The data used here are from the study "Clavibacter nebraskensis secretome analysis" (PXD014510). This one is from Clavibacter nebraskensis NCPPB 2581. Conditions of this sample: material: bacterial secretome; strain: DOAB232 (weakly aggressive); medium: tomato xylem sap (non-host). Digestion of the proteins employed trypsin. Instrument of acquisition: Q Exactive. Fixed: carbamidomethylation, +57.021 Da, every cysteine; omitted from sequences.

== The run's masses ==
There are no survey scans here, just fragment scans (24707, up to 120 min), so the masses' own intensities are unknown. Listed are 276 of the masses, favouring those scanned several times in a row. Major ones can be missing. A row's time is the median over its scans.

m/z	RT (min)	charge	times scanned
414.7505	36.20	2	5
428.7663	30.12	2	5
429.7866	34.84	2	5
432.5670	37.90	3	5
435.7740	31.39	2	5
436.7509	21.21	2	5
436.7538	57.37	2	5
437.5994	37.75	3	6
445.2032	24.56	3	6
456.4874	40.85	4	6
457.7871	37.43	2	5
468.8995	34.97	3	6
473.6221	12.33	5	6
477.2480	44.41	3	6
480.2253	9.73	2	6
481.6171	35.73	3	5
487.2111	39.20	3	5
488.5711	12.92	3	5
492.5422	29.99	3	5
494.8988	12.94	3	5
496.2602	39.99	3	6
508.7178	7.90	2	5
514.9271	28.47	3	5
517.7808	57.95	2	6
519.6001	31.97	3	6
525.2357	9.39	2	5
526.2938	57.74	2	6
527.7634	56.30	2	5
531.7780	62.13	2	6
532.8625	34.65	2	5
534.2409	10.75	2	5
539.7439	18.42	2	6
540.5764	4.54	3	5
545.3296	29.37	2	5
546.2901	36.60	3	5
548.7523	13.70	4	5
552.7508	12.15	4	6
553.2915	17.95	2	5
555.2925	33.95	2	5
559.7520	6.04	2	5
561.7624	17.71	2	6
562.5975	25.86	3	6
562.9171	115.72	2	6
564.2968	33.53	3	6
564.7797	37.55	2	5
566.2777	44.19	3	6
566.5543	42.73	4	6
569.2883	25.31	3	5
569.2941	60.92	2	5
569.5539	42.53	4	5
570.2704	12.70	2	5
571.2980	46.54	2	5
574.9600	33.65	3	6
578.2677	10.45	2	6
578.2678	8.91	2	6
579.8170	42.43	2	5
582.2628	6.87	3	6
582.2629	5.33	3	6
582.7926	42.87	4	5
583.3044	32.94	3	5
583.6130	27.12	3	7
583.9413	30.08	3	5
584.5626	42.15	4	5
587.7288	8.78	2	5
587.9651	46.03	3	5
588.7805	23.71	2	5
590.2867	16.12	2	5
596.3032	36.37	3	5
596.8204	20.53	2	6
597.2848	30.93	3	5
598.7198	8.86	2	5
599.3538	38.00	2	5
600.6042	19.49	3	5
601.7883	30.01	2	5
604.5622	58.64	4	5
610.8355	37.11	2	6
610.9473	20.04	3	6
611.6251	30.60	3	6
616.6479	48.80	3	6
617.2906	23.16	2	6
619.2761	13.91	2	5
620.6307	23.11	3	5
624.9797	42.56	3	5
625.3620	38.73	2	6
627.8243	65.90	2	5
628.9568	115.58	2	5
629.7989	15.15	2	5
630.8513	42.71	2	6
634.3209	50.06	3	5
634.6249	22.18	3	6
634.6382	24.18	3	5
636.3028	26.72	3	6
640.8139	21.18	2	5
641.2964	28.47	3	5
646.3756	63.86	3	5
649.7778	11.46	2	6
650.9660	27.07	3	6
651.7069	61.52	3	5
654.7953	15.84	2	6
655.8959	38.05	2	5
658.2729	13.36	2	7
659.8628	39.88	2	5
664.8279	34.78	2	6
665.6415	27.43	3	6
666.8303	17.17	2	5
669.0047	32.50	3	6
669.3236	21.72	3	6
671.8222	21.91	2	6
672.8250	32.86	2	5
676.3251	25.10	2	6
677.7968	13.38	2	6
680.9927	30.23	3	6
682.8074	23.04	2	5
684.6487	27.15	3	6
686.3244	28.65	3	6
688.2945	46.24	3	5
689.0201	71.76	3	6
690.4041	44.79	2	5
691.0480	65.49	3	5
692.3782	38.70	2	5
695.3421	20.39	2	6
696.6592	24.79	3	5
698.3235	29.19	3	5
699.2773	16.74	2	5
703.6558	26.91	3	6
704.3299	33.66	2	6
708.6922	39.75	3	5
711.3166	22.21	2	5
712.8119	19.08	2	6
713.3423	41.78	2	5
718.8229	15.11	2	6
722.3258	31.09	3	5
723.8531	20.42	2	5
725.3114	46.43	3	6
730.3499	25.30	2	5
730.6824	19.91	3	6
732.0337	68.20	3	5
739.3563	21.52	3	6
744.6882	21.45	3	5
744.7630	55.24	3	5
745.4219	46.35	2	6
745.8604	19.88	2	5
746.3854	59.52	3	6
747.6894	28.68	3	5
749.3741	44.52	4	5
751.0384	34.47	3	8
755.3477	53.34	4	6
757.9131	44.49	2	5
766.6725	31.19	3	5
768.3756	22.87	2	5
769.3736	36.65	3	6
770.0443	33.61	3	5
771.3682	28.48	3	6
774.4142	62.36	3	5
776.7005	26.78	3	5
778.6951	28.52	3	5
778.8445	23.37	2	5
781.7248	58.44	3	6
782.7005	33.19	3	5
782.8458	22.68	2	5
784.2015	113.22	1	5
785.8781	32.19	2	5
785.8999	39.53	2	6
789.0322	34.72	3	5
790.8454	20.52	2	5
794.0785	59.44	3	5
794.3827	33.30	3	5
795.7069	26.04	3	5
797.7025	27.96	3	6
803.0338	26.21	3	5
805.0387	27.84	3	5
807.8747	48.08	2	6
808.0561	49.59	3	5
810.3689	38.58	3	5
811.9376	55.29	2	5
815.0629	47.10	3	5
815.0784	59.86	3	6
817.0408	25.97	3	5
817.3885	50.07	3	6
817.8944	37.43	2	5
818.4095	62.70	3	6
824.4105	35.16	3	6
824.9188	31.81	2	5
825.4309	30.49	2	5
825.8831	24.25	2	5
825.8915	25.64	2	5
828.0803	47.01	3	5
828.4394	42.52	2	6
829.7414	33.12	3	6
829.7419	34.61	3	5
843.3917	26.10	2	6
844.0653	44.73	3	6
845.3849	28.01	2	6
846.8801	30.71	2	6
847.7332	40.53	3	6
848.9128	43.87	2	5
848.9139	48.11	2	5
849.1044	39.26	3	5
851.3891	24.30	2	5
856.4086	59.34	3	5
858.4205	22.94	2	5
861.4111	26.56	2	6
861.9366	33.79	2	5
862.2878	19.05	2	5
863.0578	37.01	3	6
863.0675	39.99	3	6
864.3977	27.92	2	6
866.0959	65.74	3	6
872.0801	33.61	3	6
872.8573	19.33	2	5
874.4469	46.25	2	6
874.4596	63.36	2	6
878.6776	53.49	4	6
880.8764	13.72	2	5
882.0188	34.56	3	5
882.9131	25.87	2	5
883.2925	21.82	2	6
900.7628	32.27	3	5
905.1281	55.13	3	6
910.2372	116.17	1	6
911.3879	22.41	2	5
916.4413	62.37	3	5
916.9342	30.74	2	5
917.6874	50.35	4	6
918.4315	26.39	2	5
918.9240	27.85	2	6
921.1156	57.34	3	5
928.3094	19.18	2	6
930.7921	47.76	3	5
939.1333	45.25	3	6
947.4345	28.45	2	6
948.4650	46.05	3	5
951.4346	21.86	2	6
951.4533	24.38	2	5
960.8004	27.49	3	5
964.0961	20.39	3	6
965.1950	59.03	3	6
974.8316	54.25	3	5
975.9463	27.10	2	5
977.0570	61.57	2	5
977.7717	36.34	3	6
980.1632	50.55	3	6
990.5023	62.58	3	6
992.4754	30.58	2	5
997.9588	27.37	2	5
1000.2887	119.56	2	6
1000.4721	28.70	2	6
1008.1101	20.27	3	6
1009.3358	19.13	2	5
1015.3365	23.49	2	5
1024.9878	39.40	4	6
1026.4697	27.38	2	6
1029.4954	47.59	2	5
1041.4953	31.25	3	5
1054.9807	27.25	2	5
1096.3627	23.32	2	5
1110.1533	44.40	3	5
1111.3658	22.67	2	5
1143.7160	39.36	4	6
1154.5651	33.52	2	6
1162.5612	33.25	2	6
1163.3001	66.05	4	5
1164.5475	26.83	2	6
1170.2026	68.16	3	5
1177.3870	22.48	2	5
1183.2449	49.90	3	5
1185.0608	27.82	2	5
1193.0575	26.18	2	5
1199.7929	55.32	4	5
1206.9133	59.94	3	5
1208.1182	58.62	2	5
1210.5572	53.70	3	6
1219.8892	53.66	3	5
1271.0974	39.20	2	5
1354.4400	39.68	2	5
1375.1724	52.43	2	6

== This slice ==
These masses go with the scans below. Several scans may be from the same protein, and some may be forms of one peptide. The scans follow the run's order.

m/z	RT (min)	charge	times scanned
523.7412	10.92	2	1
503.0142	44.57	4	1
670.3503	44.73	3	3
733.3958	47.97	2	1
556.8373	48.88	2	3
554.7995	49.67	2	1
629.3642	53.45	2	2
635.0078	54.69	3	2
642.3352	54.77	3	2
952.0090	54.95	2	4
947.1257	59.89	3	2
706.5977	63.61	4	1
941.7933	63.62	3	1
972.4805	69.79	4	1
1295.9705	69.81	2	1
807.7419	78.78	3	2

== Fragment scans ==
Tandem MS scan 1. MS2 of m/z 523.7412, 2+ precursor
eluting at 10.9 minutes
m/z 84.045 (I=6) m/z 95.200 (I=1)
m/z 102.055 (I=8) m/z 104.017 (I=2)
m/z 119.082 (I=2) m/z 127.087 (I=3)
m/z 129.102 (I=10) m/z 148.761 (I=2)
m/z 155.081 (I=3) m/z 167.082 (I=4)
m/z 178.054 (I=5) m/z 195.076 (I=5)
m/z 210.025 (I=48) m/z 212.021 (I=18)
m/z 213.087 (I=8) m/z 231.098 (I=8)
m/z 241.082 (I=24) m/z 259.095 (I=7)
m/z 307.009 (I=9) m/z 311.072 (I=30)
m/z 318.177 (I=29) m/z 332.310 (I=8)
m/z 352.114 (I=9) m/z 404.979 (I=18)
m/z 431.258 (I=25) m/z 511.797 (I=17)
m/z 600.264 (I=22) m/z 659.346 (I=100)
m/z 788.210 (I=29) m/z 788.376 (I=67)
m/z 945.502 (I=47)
Putative peptide: EEEGGNLGNK (confidence 0.90)
From: Glutamine synthetase (glnA1, A0AAI9EKD2)
Fragment assignments: 659.346 -> y7, 788.376 -> y8, 318.177 -> y3, 431.258 -> y4, 241.082 -> b2-H2O, 129.102 -> y1-H2O, 102.055 -> a1, 231.098 -> a2, 259.095 -> b2, 84.045 -> imm. E-H2O

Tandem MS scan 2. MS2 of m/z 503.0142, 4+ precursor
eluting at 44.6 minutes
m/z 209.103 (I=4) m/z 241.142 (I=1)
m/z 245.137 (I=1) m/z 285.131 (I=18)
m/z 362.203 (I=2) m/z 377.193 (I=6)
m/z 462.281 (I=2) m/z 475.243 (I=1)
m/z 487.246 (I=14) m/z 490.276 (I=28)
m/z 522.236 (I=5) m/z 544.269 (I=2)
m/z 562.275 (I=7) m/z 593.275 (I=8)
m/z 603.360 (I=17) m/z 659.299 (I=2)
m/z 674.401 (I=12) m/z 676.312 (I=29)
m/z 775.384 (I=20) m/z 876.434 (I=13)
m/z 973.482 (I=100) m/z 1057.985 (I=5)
Putative peptide: HAPAILAFTNPTVNSYHR (confidence 0.99)
From: Glutamine synthetase (glnA1, A0AAI9EKD2)
Fragment assignments: 973.482 -> y8, 676.312 -> y5, 490.276 -> b5, 775.384 -> y6, 603.360 -> b6, 487.246 -> y8^2, 876.434 -> y7, 674.401 -> b7, 562.275 -> y4, 377.193 -> b4, 209.103 -> b2, 462.281 -> a5, 544.269 -> y9^2, 475.243 -> y3

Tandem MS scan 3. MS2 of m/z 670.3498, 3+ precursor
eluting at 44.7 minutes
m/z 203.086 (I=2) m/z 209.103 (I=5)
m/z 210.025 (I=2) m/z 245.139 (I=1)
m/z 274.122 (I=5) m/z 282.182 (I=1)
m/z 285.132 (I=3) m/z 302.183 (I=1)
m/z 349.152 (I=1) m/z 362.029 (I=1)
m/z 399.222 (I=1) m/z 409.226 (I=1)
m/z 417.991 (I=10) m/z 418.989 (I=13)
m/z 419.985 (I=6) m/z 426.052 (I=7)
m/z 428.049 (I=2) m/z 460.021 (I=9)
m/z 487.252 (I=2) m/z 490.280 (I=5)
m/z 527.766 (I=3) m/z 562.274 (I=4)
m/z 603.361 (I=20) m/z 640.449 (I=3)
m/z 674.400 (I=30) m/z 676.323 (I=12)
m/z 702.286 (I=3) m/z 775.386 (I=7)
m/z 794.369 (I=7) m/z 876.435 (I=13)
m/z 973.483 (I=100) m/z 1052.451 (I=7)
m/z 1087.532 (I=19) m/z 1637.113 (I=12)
The same neutral mass as scan 2, at another charge and at about the same time. Shared peaks include scan 2's b6, b7, y4, y5, y6, y7, y8 and y8^2.
Putative peptide: HAPAILAFTNPTVNSYHR (confidence 0.99)
From: Glutamine synthetase (glnA1, A0AAI9EKD2)
Fragment assignments: 973.483 -> y8, 674.400 -> b7, 603.361 -> b6, 1087.532 -> y9, 876.435 -> y7, 676.323 -> y5, 775.386 -> y6, 209.103 -> b2, 490.280 -> b5, 562.274 -> y4, 487.252 -> y8^2, 282.182 -> internal PAI, 302.183 -> b6^2

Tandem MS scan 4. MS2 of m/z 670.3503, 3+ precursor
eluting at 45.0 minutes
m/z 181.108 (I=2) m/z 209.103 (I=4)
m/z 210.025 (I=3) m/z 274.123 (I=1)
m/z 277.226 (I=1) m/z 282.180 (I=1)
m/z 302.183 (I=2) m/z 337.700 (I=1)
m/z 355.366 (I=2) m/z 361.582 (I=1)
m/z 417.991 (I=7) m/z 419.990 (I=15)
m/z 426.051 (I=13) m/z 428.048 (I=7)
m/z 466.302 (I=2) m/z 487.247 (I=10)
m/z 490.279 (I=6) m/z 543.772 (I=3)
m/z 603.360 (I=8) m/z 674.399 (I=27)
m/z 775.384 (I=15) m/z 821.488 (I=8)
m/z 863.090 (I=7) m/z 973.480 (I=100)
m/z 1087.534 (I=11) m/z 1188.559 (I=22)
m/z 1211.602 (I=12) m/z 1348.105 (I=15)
Same neutral mass as scan 2, at another charge and at about the same time. Recurring here: scan 2's b2, b5, b6, b7, y6, y8 and y8^2.
Putative peptide: HAPAILAFTNPTVNSYHR (confidence 0.90)
From: Glutamine synthetase (glnA1, A0AAI9EKD2)
Fragment assignments: 973.480 -> y8, 674.399 -> b7, 1188.559 -> y10, 775.384 -> y6, 1087.534 -> y9, 487.247 -> y8^2, 603.360 -> b6, 490.279 -> b5, 209.103 -> b2, 466.302 -> internal PAILA, 181.108 -> a2, 302.183 -> b6^2, 337.700 -> b7^2, 282.180 -> internal PAI

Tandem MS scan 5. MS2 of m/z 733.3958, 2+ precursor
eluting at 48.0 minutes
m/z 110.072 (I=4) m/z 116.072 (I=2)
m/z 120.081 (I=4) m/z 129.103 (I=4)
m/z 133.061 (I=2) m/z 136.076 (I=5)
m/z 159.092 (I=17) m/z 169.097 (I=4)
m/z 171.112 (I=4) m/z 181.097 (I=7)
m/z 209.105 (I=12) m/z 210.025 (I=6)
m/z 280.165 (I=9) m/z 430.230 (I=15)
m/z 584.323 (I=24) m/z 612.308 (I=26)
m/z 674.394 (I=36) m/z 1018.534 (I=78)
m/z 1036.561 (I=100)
Against scan 3, this peptide measures about 543.25 Da lighter. The peaks in common include that scan's b2 and b7. Moved by the same mass: that scan's y8 to 430.230 (y4 here).
Putative peptide: HAPAILAFTNPTVN (confidence 0.70); something unlisted (confidence 0.30)
From: Glutamine synthetase (glnA1, A0AAI9EKD2), if the peptide is right
Fragment assignments: 1036.561 -> b10, 674.394 -> b7, 430.230 -> y4, 209.105 -> b2, 169.097 -> internal AP, 110.072 -> imm. H, 120.081 -> imm. F, 133.061 -> y1

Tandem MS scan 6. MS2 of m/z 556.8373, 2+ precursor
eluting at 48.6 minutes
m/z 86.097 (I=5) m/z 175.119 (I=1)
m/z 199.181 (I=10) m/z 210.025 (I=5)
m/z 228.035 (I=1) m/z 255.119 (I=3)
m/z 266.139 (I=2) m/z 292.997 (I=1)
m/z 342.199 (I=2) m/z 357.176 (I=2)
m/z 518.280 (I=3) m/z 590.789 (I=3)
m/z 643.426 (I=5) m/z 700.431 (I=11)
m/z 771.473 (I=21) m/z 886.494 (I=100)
Putative peptide: LIDAGLILER (confidence 0.99)
From: Glutamine synthetase (glnA1, A0AAI9EKD2)
Fragment assignments: 886.494 -> y8, 771.473 -> y7, 700.431 -> y6, 199.181 -> a2, 86.097 -> imm. L/I, 643.426 -> y5, 357.176 -> internal IDAG, 342.199 -> b3, 175.119 -> y1

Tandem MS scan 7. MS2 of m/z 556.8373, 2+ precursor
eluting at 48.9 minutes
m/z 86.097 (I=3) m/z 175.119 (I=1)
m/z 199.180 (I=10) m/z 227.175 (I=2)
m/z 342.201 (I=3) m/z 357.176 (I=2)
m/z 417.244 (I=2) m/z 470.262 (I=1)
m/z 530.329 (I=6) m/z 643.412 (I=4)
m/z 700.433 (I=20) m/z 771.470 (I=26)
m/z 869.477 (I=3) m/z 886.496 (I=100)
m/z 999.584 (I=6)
The same precursor as scan 6 and at about the same time. Recurring here: scan 6's b3, y1, y5, y6, y7 and y8.
Putative peptide: LIDAGLILER (confidence 0.99)
From: Glutamine synthetase (glnA1, A0AAI9EKD2)
Fragment assignments: 886.496 -> y8, 771.470 -> y7, 700.433 -> y6, 199.180 -> a2, 999.584 -> y9, 530.329 -> y4, 643.412 -> y5, 86.097 -> imm. L/I, 869.477 -> y8-NH3, 342.201 -> b3, 417.244 -> y3, 227.175 -> b2, 357.176 -> internal IDAG, 470.262 -> b5, 175.119 -> y1

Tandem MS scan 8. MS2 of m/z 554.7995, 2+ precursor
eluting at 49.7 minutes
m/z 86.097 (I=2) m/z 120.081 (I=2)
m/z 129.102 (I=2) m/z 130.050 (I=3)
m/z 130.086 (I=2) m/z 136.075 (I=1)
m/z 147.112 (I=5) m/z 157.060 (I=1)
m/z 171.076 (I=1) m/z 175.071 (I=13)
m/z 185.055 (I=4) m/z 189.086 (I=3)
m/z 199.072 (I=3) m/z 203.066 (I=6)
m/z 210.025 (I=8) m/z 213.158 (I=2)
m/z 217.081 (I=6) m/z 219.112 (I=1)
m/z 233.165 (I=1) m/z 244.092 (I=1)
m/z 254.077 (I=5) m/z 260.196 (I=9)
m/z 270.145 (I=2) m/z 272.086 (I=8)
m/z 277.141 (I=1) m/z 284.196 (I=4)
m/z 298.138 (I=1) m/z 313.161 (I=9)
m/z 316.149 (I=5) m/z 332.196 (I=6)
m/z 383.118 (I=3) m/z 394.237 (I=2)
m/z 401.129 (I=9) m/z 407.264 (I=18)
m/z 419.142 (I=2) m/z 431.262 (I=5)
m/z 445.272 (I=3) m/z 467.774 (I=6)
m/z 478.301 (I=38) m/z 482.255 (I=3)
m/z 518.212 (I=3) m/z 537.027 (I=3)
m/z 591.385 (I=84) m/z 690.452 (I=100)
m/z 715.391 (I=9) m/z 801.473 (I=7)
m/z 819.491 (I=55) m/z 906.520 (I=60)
Putative peptide: DSSEVLAFIK (confidence 0.99)
From: Glutamine synthetase (glnA1, A0AAI9EKD2)
Fragment assignments: 690.452 -> y6, 591.385 -> y5, 906.520 -> y8, 819.491 -> y7, 478.301 -> y4, 407.264 -> y3, 175.071 -> a2, 401.129 -> b4-H2O, 260.196 -> y2, 272.086 -> b3-H2O, 332.196 -> internal LAF, 217.081 -> internal SE, 203.066 -> b2, 147.112 -> y1, 316.149 -> internal SEV, 431.262 -> internal VLAF, 284.196 -> internal VLA, 185.055 -> b2-H2O, 518.212 -> b5, 199.072 -> internal SE-H2O, 189.086 -> internal SE-CO, 419.142 -> b4, 129.102 -> y1-H2O, 86.097 -> imm. L/I, 130.086 -> y1-NH3, 120.081 -> imm. F, 213.158 -> internal VL, 219.112 -> internal AF, 298.138 -> internal SEV-H2O

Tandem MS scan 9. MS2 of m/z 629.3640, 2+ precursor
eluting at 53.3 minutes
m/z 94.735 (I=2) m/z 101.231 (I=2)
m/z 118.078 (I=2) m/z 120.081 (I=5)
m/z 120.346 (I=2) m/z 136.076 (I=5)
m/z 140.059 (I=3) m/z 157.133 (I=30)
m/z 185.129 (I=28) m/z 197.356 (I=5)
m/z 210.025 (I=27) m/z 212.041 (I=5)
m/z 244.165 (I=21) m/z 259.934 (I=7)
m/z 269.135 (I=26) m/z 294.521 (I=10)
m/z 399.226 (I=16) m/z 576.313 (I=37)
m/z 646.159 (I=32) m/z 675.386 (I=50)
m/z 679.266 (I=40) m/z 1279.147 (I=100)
Putative peptide: ALVDALVGAGFPK (confidence 0.90)
From: Conserved secreted protein (CMN_01426, A0AAI8ZI34)
Fragment assignments: 675.386 -> y7, 576.313 -> y6, 157.133 -> a2, 185.129 -> b2, 244.165 -> y2, 399.226 -> b4, 120.081 -> imm. F

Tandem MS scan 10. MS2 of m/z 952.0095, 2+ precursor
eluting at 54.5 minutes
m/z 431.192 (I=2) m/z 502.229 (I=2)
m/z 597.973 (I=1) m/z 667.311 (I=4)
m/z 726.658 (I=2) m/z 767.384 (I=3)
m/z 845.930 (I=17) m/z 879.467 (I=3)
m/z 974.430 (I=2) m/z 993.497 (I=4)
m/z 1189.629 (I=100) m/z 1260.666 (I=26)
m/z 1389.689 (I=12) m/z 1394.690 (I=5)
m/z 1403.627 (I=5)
Putative peptide: LVPGFEAPVNLVYSAGNR (confidence 0.90)
From: Glutamine synthetase (glnA1, A0AAI9EKD2)
Fragment assignments: 1189.629 -> y11, 1260.666 -> y12, 845.930 -> y16^2, 667.311 -> y6, 879.467 -> y8, 431.192 -> internal PGFE, 502.229 -> internal PGFEA

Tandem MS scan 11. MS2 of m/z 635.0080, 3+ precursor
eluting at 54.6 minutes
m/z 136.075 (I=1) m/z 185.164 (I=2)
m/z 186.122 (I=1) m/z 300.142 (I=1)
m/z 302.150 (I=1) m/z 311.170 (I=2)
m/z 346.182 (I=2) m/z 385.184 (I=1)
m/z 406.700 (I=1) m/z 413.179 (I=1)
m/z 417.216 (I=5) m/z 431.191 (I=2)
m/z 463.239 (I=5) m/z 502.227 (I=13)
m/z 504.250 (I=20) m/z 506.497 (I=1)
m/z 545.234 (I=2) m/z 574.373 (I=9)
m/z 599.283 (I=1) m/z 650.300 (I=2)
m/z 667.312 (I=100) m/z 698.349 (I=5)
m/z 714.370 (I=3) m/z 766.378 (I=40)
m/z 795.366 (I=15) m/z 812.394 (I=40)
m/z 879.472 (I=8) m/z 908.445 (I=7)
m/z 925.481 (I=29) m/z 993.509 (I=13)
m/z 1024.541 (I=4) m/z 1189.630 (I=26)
The same neutral mass as scan 10, in a different charge state and at about the same time. Recurring here: that scan's y6, y8 and y11.
Putative peptide: LVPGFEAPVNLVYSAGNR (confidence 0.90)
From: Glutamine synthetase (glnA1, A0AAI9EKD2)
Fragment assignments: 667.312 -> y6, 766.378 -> y7, 1189.630 -> y11, 504.250 -> y5, 993.509 -> y9, 502.227 -> internal PGFEA, 879.472 -> y8, 417.216 -> y4, 1024.541 -> b10, 714.370 -> b7, 431.191 -> internal PGFE, 185.164 -> a2, 346.182 -> y3, 311.170 -> internal PVN, 599.283 -> internal PGFEAP, 136.075 -> imm. Y, 302.150 -> internal PGF

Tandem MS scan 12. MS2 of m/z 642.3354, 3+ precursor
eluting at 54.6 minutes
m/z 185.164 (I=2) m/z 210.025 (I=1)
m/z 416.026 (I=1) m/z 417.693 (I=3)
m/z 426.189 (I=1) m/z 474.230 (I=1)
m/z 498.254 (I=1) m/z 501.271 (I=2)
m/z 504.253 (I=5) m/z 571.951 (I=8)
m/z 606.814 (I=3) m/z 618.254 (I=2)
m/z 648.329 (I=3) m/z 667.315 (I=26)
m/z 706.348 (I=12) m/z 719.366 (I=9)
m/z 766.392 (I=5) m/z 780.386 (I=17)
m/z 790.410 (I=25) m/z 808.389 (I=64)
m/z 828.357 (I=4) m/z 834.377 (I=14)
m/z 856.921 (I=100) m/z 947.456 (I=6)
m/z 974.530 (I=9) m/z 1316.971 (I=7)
Putative peptide: LVPGFEAPVNLVYSAGNR, carrying a sodium ion in place of a proton (+21.982 Da) at an undetermined site (confidence 0.40); something unlisted (confidence 0.60)
From: Glutamine synthetase (glnA1, A0AAI9EKD2), if the peptide is right
Fragment assignments: 856.921 -> y16^2, 808.389 -> y15^2, 667.315 -> y6, 706.348 -> y13^2, 504.253 -> y5, 766.392 -> y7, 185.164 -> a2

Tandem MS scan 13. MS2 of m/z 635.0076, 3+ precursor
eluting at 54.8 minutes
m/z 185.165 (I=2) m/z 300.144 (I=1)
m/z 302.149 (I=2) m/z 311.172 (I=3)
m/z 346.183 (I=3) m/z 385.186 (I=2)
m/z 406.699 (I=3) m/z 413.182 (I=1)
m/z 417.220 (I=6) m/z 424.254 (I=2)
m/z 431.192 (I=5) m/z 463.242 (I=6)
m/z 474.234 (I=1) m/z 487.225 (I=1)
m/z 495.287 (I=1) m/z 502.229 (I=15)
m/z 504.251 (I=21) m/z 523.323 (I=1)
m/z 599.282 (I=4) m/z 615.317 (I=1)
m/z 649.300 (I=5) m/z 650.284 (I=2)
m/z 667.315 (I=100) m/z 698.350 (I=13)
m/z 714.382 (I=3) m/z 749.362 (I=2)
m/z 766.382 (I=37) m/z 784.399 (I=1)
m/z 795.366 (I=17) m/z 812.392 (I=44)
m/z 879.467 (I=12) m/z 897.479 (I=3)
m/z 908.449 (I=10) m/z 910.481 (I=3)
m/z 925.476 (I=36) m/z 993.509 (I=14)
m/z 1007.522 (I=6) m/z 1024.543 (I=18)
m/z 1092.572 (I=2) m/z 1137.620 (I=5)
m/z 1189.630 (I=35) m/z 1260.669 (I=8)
Same precursor as scan 11 and at about the same time. Shared peaks include that scan's y3, y4, y5, y6, y7, y8, y9 and y11.
Putative peptide: LVPGFEAPVNLVYSAGNR (confidence 0.99)
From: Glutamine synthetase (glnA1, A0AAI9EKD2)
Fragment assignments: 667.315 -> y6, 766.382 -> y7, 1189.630 -> y11, 504.251 -> y5, 1024.543 -> b10, 502.229 -> internal PGFEA, 993.509 -> y9, 879.467 -> y8, 1260.669 -> y12, 417.220 -> y4, 1007.522 -> b10-NH3, 1137.620 -> b11, 649.300 -> y6-H2O, 431.192 -> internal PGFE, 599.282 -> internal PGFEAP, 714.382 -> b7, 346.183 -> y3, 311.172 -> internal PVN, 424.254 -> internal PVNL, 650.284 -> y6-NH3, 1092.572 -> y10, 185.165 -> a2, 749.362 -> y7-NH3, 302.149 -> internal PGF, 487.225 -> y5-NH3, 523.323 -> internal PVNLV

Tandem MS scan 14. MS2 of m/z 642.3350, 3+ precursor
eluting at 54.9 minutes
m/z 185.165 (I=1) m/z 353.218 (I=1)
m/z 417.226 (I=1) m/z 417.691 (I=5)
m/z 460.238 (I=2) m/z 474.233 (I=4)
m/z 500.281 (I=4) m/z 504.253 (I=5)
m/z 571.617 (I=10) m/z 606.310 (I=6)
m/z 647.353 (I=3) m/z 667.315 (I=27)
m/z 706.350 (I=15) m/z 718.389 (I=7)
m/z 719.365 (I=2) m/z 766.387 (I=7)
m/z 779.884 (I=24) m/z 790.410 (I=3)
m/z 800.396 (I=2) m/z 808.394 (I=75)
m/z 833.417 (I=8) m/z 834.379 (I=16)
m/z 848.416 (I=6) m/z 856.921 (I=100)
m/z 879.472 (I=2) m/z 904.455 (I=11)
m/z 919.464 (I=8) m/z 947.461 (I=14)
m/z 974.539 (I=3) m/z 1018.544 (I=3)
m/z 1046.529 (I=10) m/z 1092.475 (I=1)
Relative to scan 10, the neutral mass is about 21.98 Da heavier. Shared peaks include that scan's y6 and y8. Moved by the same mass, divided by the ion's charge: scan 10's y16^2 to 856.921.
Putative peptide: LVPGFEAPVNLVYSAGNR with a sodium ion in place of a proton (+21.982 Da); the site is not settled (confidence 0.90)
From: Glutamine synthetase (glnA1, A0AAI9EKD2)
Fragment assignments: 856.921 -> y16^2, 808.394 -> y15^2, 667.315 -> y6, 779.884 -> y14^2, 706.350 -> y13^2, 571.617 -> y16^3, 1046.529 -> b10, 833.417 -> b8, 766.387 -> y7, 848.416 -> y16-NH3^2, 504.253 -> y5, 879.472 -> y8, 185.165 -> a2

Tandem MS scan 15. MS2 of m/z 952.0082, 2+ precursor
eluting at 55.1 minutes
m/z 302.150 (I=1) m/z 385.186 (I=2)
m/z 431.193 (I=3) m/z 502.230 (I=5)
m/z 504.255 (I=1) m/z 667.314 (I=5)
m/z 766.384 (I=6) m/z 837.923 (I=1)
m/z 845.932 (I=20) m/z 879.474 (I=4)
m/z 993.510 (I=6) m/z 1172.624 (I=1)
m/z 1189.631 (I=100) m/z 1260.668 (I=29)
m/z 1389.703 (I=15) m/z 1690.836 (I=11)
The same neutral mass as scan 11, at another charge. Recurring here: scan 11's y5, y6, y7, y8, y9 and y11.
Putative peptide: LVPGFEAPVNLVYSAGNR (confidence 0.99)
From: Glutamine synthetase (glnA1, A0AAI9EKD2)
Fragment assignments: 1189.631 -> y11, 1260.668 -> y12, 845.932 -> y16^2, 1389.703 -> y13, 1690.836 -> y16, 993.510 -> y9, 766.384 -> y7, 502.230 -> internal PGFEA, 667.314 -> y6, 879.474 -> y8, 431.193 -> internal PGFE, 302.150 -> internal PGF, 504.255 -> y5

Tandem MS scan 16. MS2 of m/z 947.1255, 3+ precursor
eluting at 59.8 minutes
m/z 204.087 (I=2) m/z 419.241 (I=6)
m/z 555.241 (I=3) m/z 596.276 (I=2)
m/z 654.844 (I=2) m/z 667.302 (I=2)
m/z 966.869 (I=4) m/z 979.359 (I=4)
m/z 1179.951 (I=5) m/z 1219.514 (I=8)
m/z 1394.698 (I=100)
Putative peptide: GFASIHESDM[Oxidation]QLIPDVTTAYIDPFR (confidence 0.60); something unlisted (confidence 0.40)
From: Glutamine synthetase (glnA1, A0AAI9EKD2), if the peptide is right
Fragment assignments: 1394.698 -> y12, 1219.514 -> b11, 419.241 -> y3

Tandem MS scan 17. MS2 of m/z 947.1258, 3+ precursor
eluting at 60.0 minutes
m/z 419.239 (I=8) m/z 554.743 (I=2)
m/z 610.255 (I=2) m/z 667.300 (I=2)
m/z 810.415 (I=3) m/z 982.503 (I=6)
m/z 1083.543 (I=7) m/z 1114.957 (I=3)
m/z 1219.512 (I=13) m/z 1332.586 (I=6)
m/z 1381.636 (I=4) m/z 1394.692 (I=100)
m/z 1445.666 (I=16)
Putative peptide: GFASIHESDM[Oxidation]QLIPDVTTAYIDPFR (confidence 0.90)
From: Glutamine synthetase (glnA1, A0AAI9EKD2)
Fragment assignments: 1394.692 -> y12, 1445.666 -> b13, 1219.512 -> b11, 419.239 -> y3, 1083.543 -> y9, 982.503 -> y8, 1332.586 -> b12, 810.415 -> y6, 610.255 -> b11^2

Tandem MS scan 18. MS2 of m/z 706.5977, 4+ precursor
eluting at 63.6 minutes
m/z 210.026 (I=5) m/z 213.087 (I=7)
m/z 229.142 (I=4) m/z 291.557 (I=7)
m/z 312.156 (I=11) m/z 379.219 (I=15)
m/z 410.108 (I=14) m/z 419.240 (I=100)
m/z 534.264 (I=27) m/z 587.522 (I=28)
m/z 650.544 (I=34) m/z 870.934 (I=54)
Putative peptide: GFASIHESDMQLIPDVTTAYIDPFR (confidence 0.60); something unlisted (confidence 0.40)
From: Glutamine synthetase (glnA1, A0AAI9EKD2), if the peptide is right
Fragment assignments: 419.240 -> y3, 870.934 -> b16^2, 534.264 -> y4, 312.156 -> internal PDV, 213.087 -> internal PD

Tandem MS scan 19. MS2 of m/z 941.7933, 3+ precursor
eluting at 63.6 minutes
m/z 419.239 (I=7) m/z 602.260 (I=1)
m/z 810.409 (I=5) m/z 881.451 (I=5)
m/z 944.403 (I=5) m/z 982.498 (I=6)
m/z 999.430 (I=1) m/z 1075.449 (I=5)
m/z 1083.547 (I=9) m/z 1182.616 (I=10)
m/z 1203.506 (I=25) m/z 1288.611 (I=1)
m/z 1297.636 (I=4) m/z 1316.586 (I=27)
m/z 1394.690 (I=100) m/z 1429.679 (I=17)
Compared with scan 17, the neutral mass is about 16.00 Da lighter. Shared peaks include that scan's y3, y6, y8, y9 and y12. Shifted by that mass, divided by the ion's charge: that scan's b11 to 1203.506, b11^2 to 602.260, b12 to 1316.586, b13 to 1429.679.
Putative peptide: GFASIHESDMQLIPDVTTAYIDPFR (confidence 0.99)
From: Glutamine synthetase (glnA1, A0AAI9EKD2)
Fragment assignments: 1394.690 -> y12, 1316.586 -> b12, 1203.506 -> b11, 1429.679 -> b13, 1182.616 -> y10, 1083.547 -> y9, 419.239 -> y3, 982.498 -> y8, 810.409 -> y6, 944.403 -> b9, 1075.449 -> b10, 881.451 -> y7, 1297.636 -> y11, 602.260 -> b11^2

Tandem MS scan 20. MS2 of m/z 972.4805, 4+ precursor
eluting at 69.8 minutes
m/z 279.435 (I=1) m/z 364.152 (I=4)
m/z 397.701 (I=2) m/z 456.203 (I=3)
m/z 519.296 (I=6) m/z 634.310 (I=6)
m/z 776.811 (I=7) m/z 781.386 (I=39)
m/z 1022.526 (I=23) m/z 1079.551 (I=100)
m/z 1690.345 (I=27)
Putative peptide: FTDLPGVQQHFNIPASTVDEEFFSVGQLFDGSSIR via the M+2 peak (confidence 0.55); something unlisted (confidence 0.45)
From: Glutamine synthetase (glnA1, A0AAI9EKD2), if the peptide is right
Fragment assignments: 1079.551 -> y10, 781.386 -> y7, 1022.526 -> y9, 634.310 -> y6, 519.296 -> y5, 364.152 -> b3

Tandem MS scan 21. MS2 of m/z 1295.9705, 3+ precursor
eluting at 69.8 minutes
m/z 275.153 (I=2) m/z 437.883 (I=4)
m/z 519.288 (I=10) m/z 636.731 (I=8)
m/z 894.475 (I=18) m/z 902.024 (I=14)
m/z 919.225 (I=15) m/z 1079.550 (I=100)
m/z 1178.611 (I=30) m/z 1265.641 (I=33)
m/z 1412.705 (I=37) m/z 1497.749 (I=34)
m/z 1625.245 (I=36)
Putative peptide: FTDLPGVQQHFNIPASTVDEEFFSVGQLFDGSSIR via the M+1 peak (confidence 0.60); something unlisted (confidence 0.40)
From: Glutamine synthetase (glnA1, A0AAI9EKD2), if the peptide is right
Fragment assignments: 1079.550 -> y10, 1412.705 -> y13, 1497.749 -> b13, 1265.641 -> y12, 1178.611 -> y11, 894.475 -> y8, 519.288 -> y5

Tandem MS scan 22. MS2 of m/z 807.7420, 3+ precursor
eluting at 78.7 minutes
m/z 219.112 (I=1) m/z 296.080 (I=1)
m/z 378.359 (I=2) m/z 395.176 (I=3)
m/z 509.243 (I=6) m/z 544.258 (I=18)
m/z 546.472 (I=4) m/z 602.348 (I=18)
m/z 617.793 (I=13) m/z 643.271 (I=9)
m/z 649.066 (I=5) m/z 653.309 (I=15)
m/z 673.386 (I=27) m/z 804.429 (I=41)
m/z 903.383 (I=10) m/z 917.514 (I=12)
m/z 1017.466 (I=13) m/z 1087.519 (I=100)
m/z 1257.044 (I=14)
Putative peptide: APDASSNPYLAFAAQLMAGIDGIK (confidence 0.90)
From: Glutamine synthetase (glnA1, A0AAI9EKD2)
Fragment assignments: 1087.519 -> b11, 804.429 -> y8, 673.386 -> y7, 602.348 -> y6, 917.514 -> y9, 903.383 -> b9, 643.271 -> b7, 219.112 -> internal AF

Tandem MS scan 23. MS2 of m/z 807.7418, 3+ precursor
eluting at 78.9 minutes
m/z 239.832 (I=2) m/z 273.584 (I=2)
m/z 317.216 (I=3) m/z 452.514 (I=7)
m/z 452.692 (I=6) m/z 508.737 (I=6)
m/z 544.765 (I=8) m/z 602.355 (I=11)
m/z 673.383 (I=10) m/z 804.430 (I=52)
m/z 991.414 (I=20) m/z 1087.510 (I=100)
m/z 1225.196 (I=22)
The same precursor as scan 22 and at about the same time. Recurring here: scan 22's b11, y6, y7 and y8.
Putative peptide: APDASSNPYLAFAAQLMAGIDGIK (confidence 0.60); something unlisted (confidence 0.40)
From: Glutamine synthetase (glnA1, A0AAI9EKD2), if the peptide is right
Fragment assignments: 1087.510 -> b11, 804.430 -> y8, 602.355 -> y6, 673.383 -> y7, 317.216 -> y3

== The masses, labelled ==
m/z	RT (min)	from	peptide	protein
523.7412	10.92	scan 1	EEEGGNLGNK	glnA1
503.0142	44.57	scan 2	HAPAILAFTNPTVNSYHR	glnA1
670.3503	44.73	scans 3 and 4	HAPAILAFTNPTVNSYHR	glnA1
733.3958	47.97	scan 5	HAPAILAFTNPTVN (uncertain)	glnA1, if the peptide is right
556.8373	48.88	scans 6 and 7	LIDAGLILER	glnA1
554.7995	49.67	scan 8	DSSEVLAFIK	glnA1
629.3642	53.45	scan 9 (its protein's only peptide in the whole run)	ALVDALVGAGFPK	Conserved secreted protein (A0AAI8ZI34) (rests on one peptide)
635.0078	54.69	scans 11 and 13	LVPGFEAPVNLVYSAGNR	glnA1
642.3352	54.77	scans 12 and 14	LVPGFEAPVNLVYSAGNR with a sodium ion in place of a proton (+21.982 Da); the site is not settled	glnA1
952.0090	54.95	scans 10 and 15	LVPGFEAPVNLVYSAGNR	glnA1
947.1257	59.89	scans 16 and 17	GFASIHESDM[Oxidation]QLIPDVTTAYIDPFR	glnA1
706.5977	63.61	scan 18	GFASIHESDMQLIPDVTTAYIDPFR (uncertain)	glnA1, if the peptide is right
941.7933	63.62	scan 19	GFASIHESDMQLIPDVTTAYIDPFR	glnA1
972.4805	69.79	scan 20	FTDLPGVQQHFNIPASTVDEEFFSVGQLFDGSSIR via the M+2 peak (uncertain)	glnA1, if the peptide is right
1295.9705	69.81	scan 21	FTDLPGVQQHFNIPASTVDEEFFSVGQLFDGSSIR via the M+1 peak (uncertain)	glnA1, if the peptide is right
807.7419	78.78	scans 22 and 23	APDASSNPYLAFAAQLMAGIDGIK	glnA1

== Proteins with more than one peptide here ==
- Scans 1, 2, 3, 4, 6, 7, 8, 10, 11, 13, 14, 15, 17, 19 and 22: 7 peptides of Glutamine synthetase (glnA1, A0AAI9EKD2). These scans cover residues 4-13, 59-83, 166-175, 202-211, 308-343 and 365-388 of its 474 residues. Scans 5, 12, 16, 18, 20, 21 and 23 may belong here too.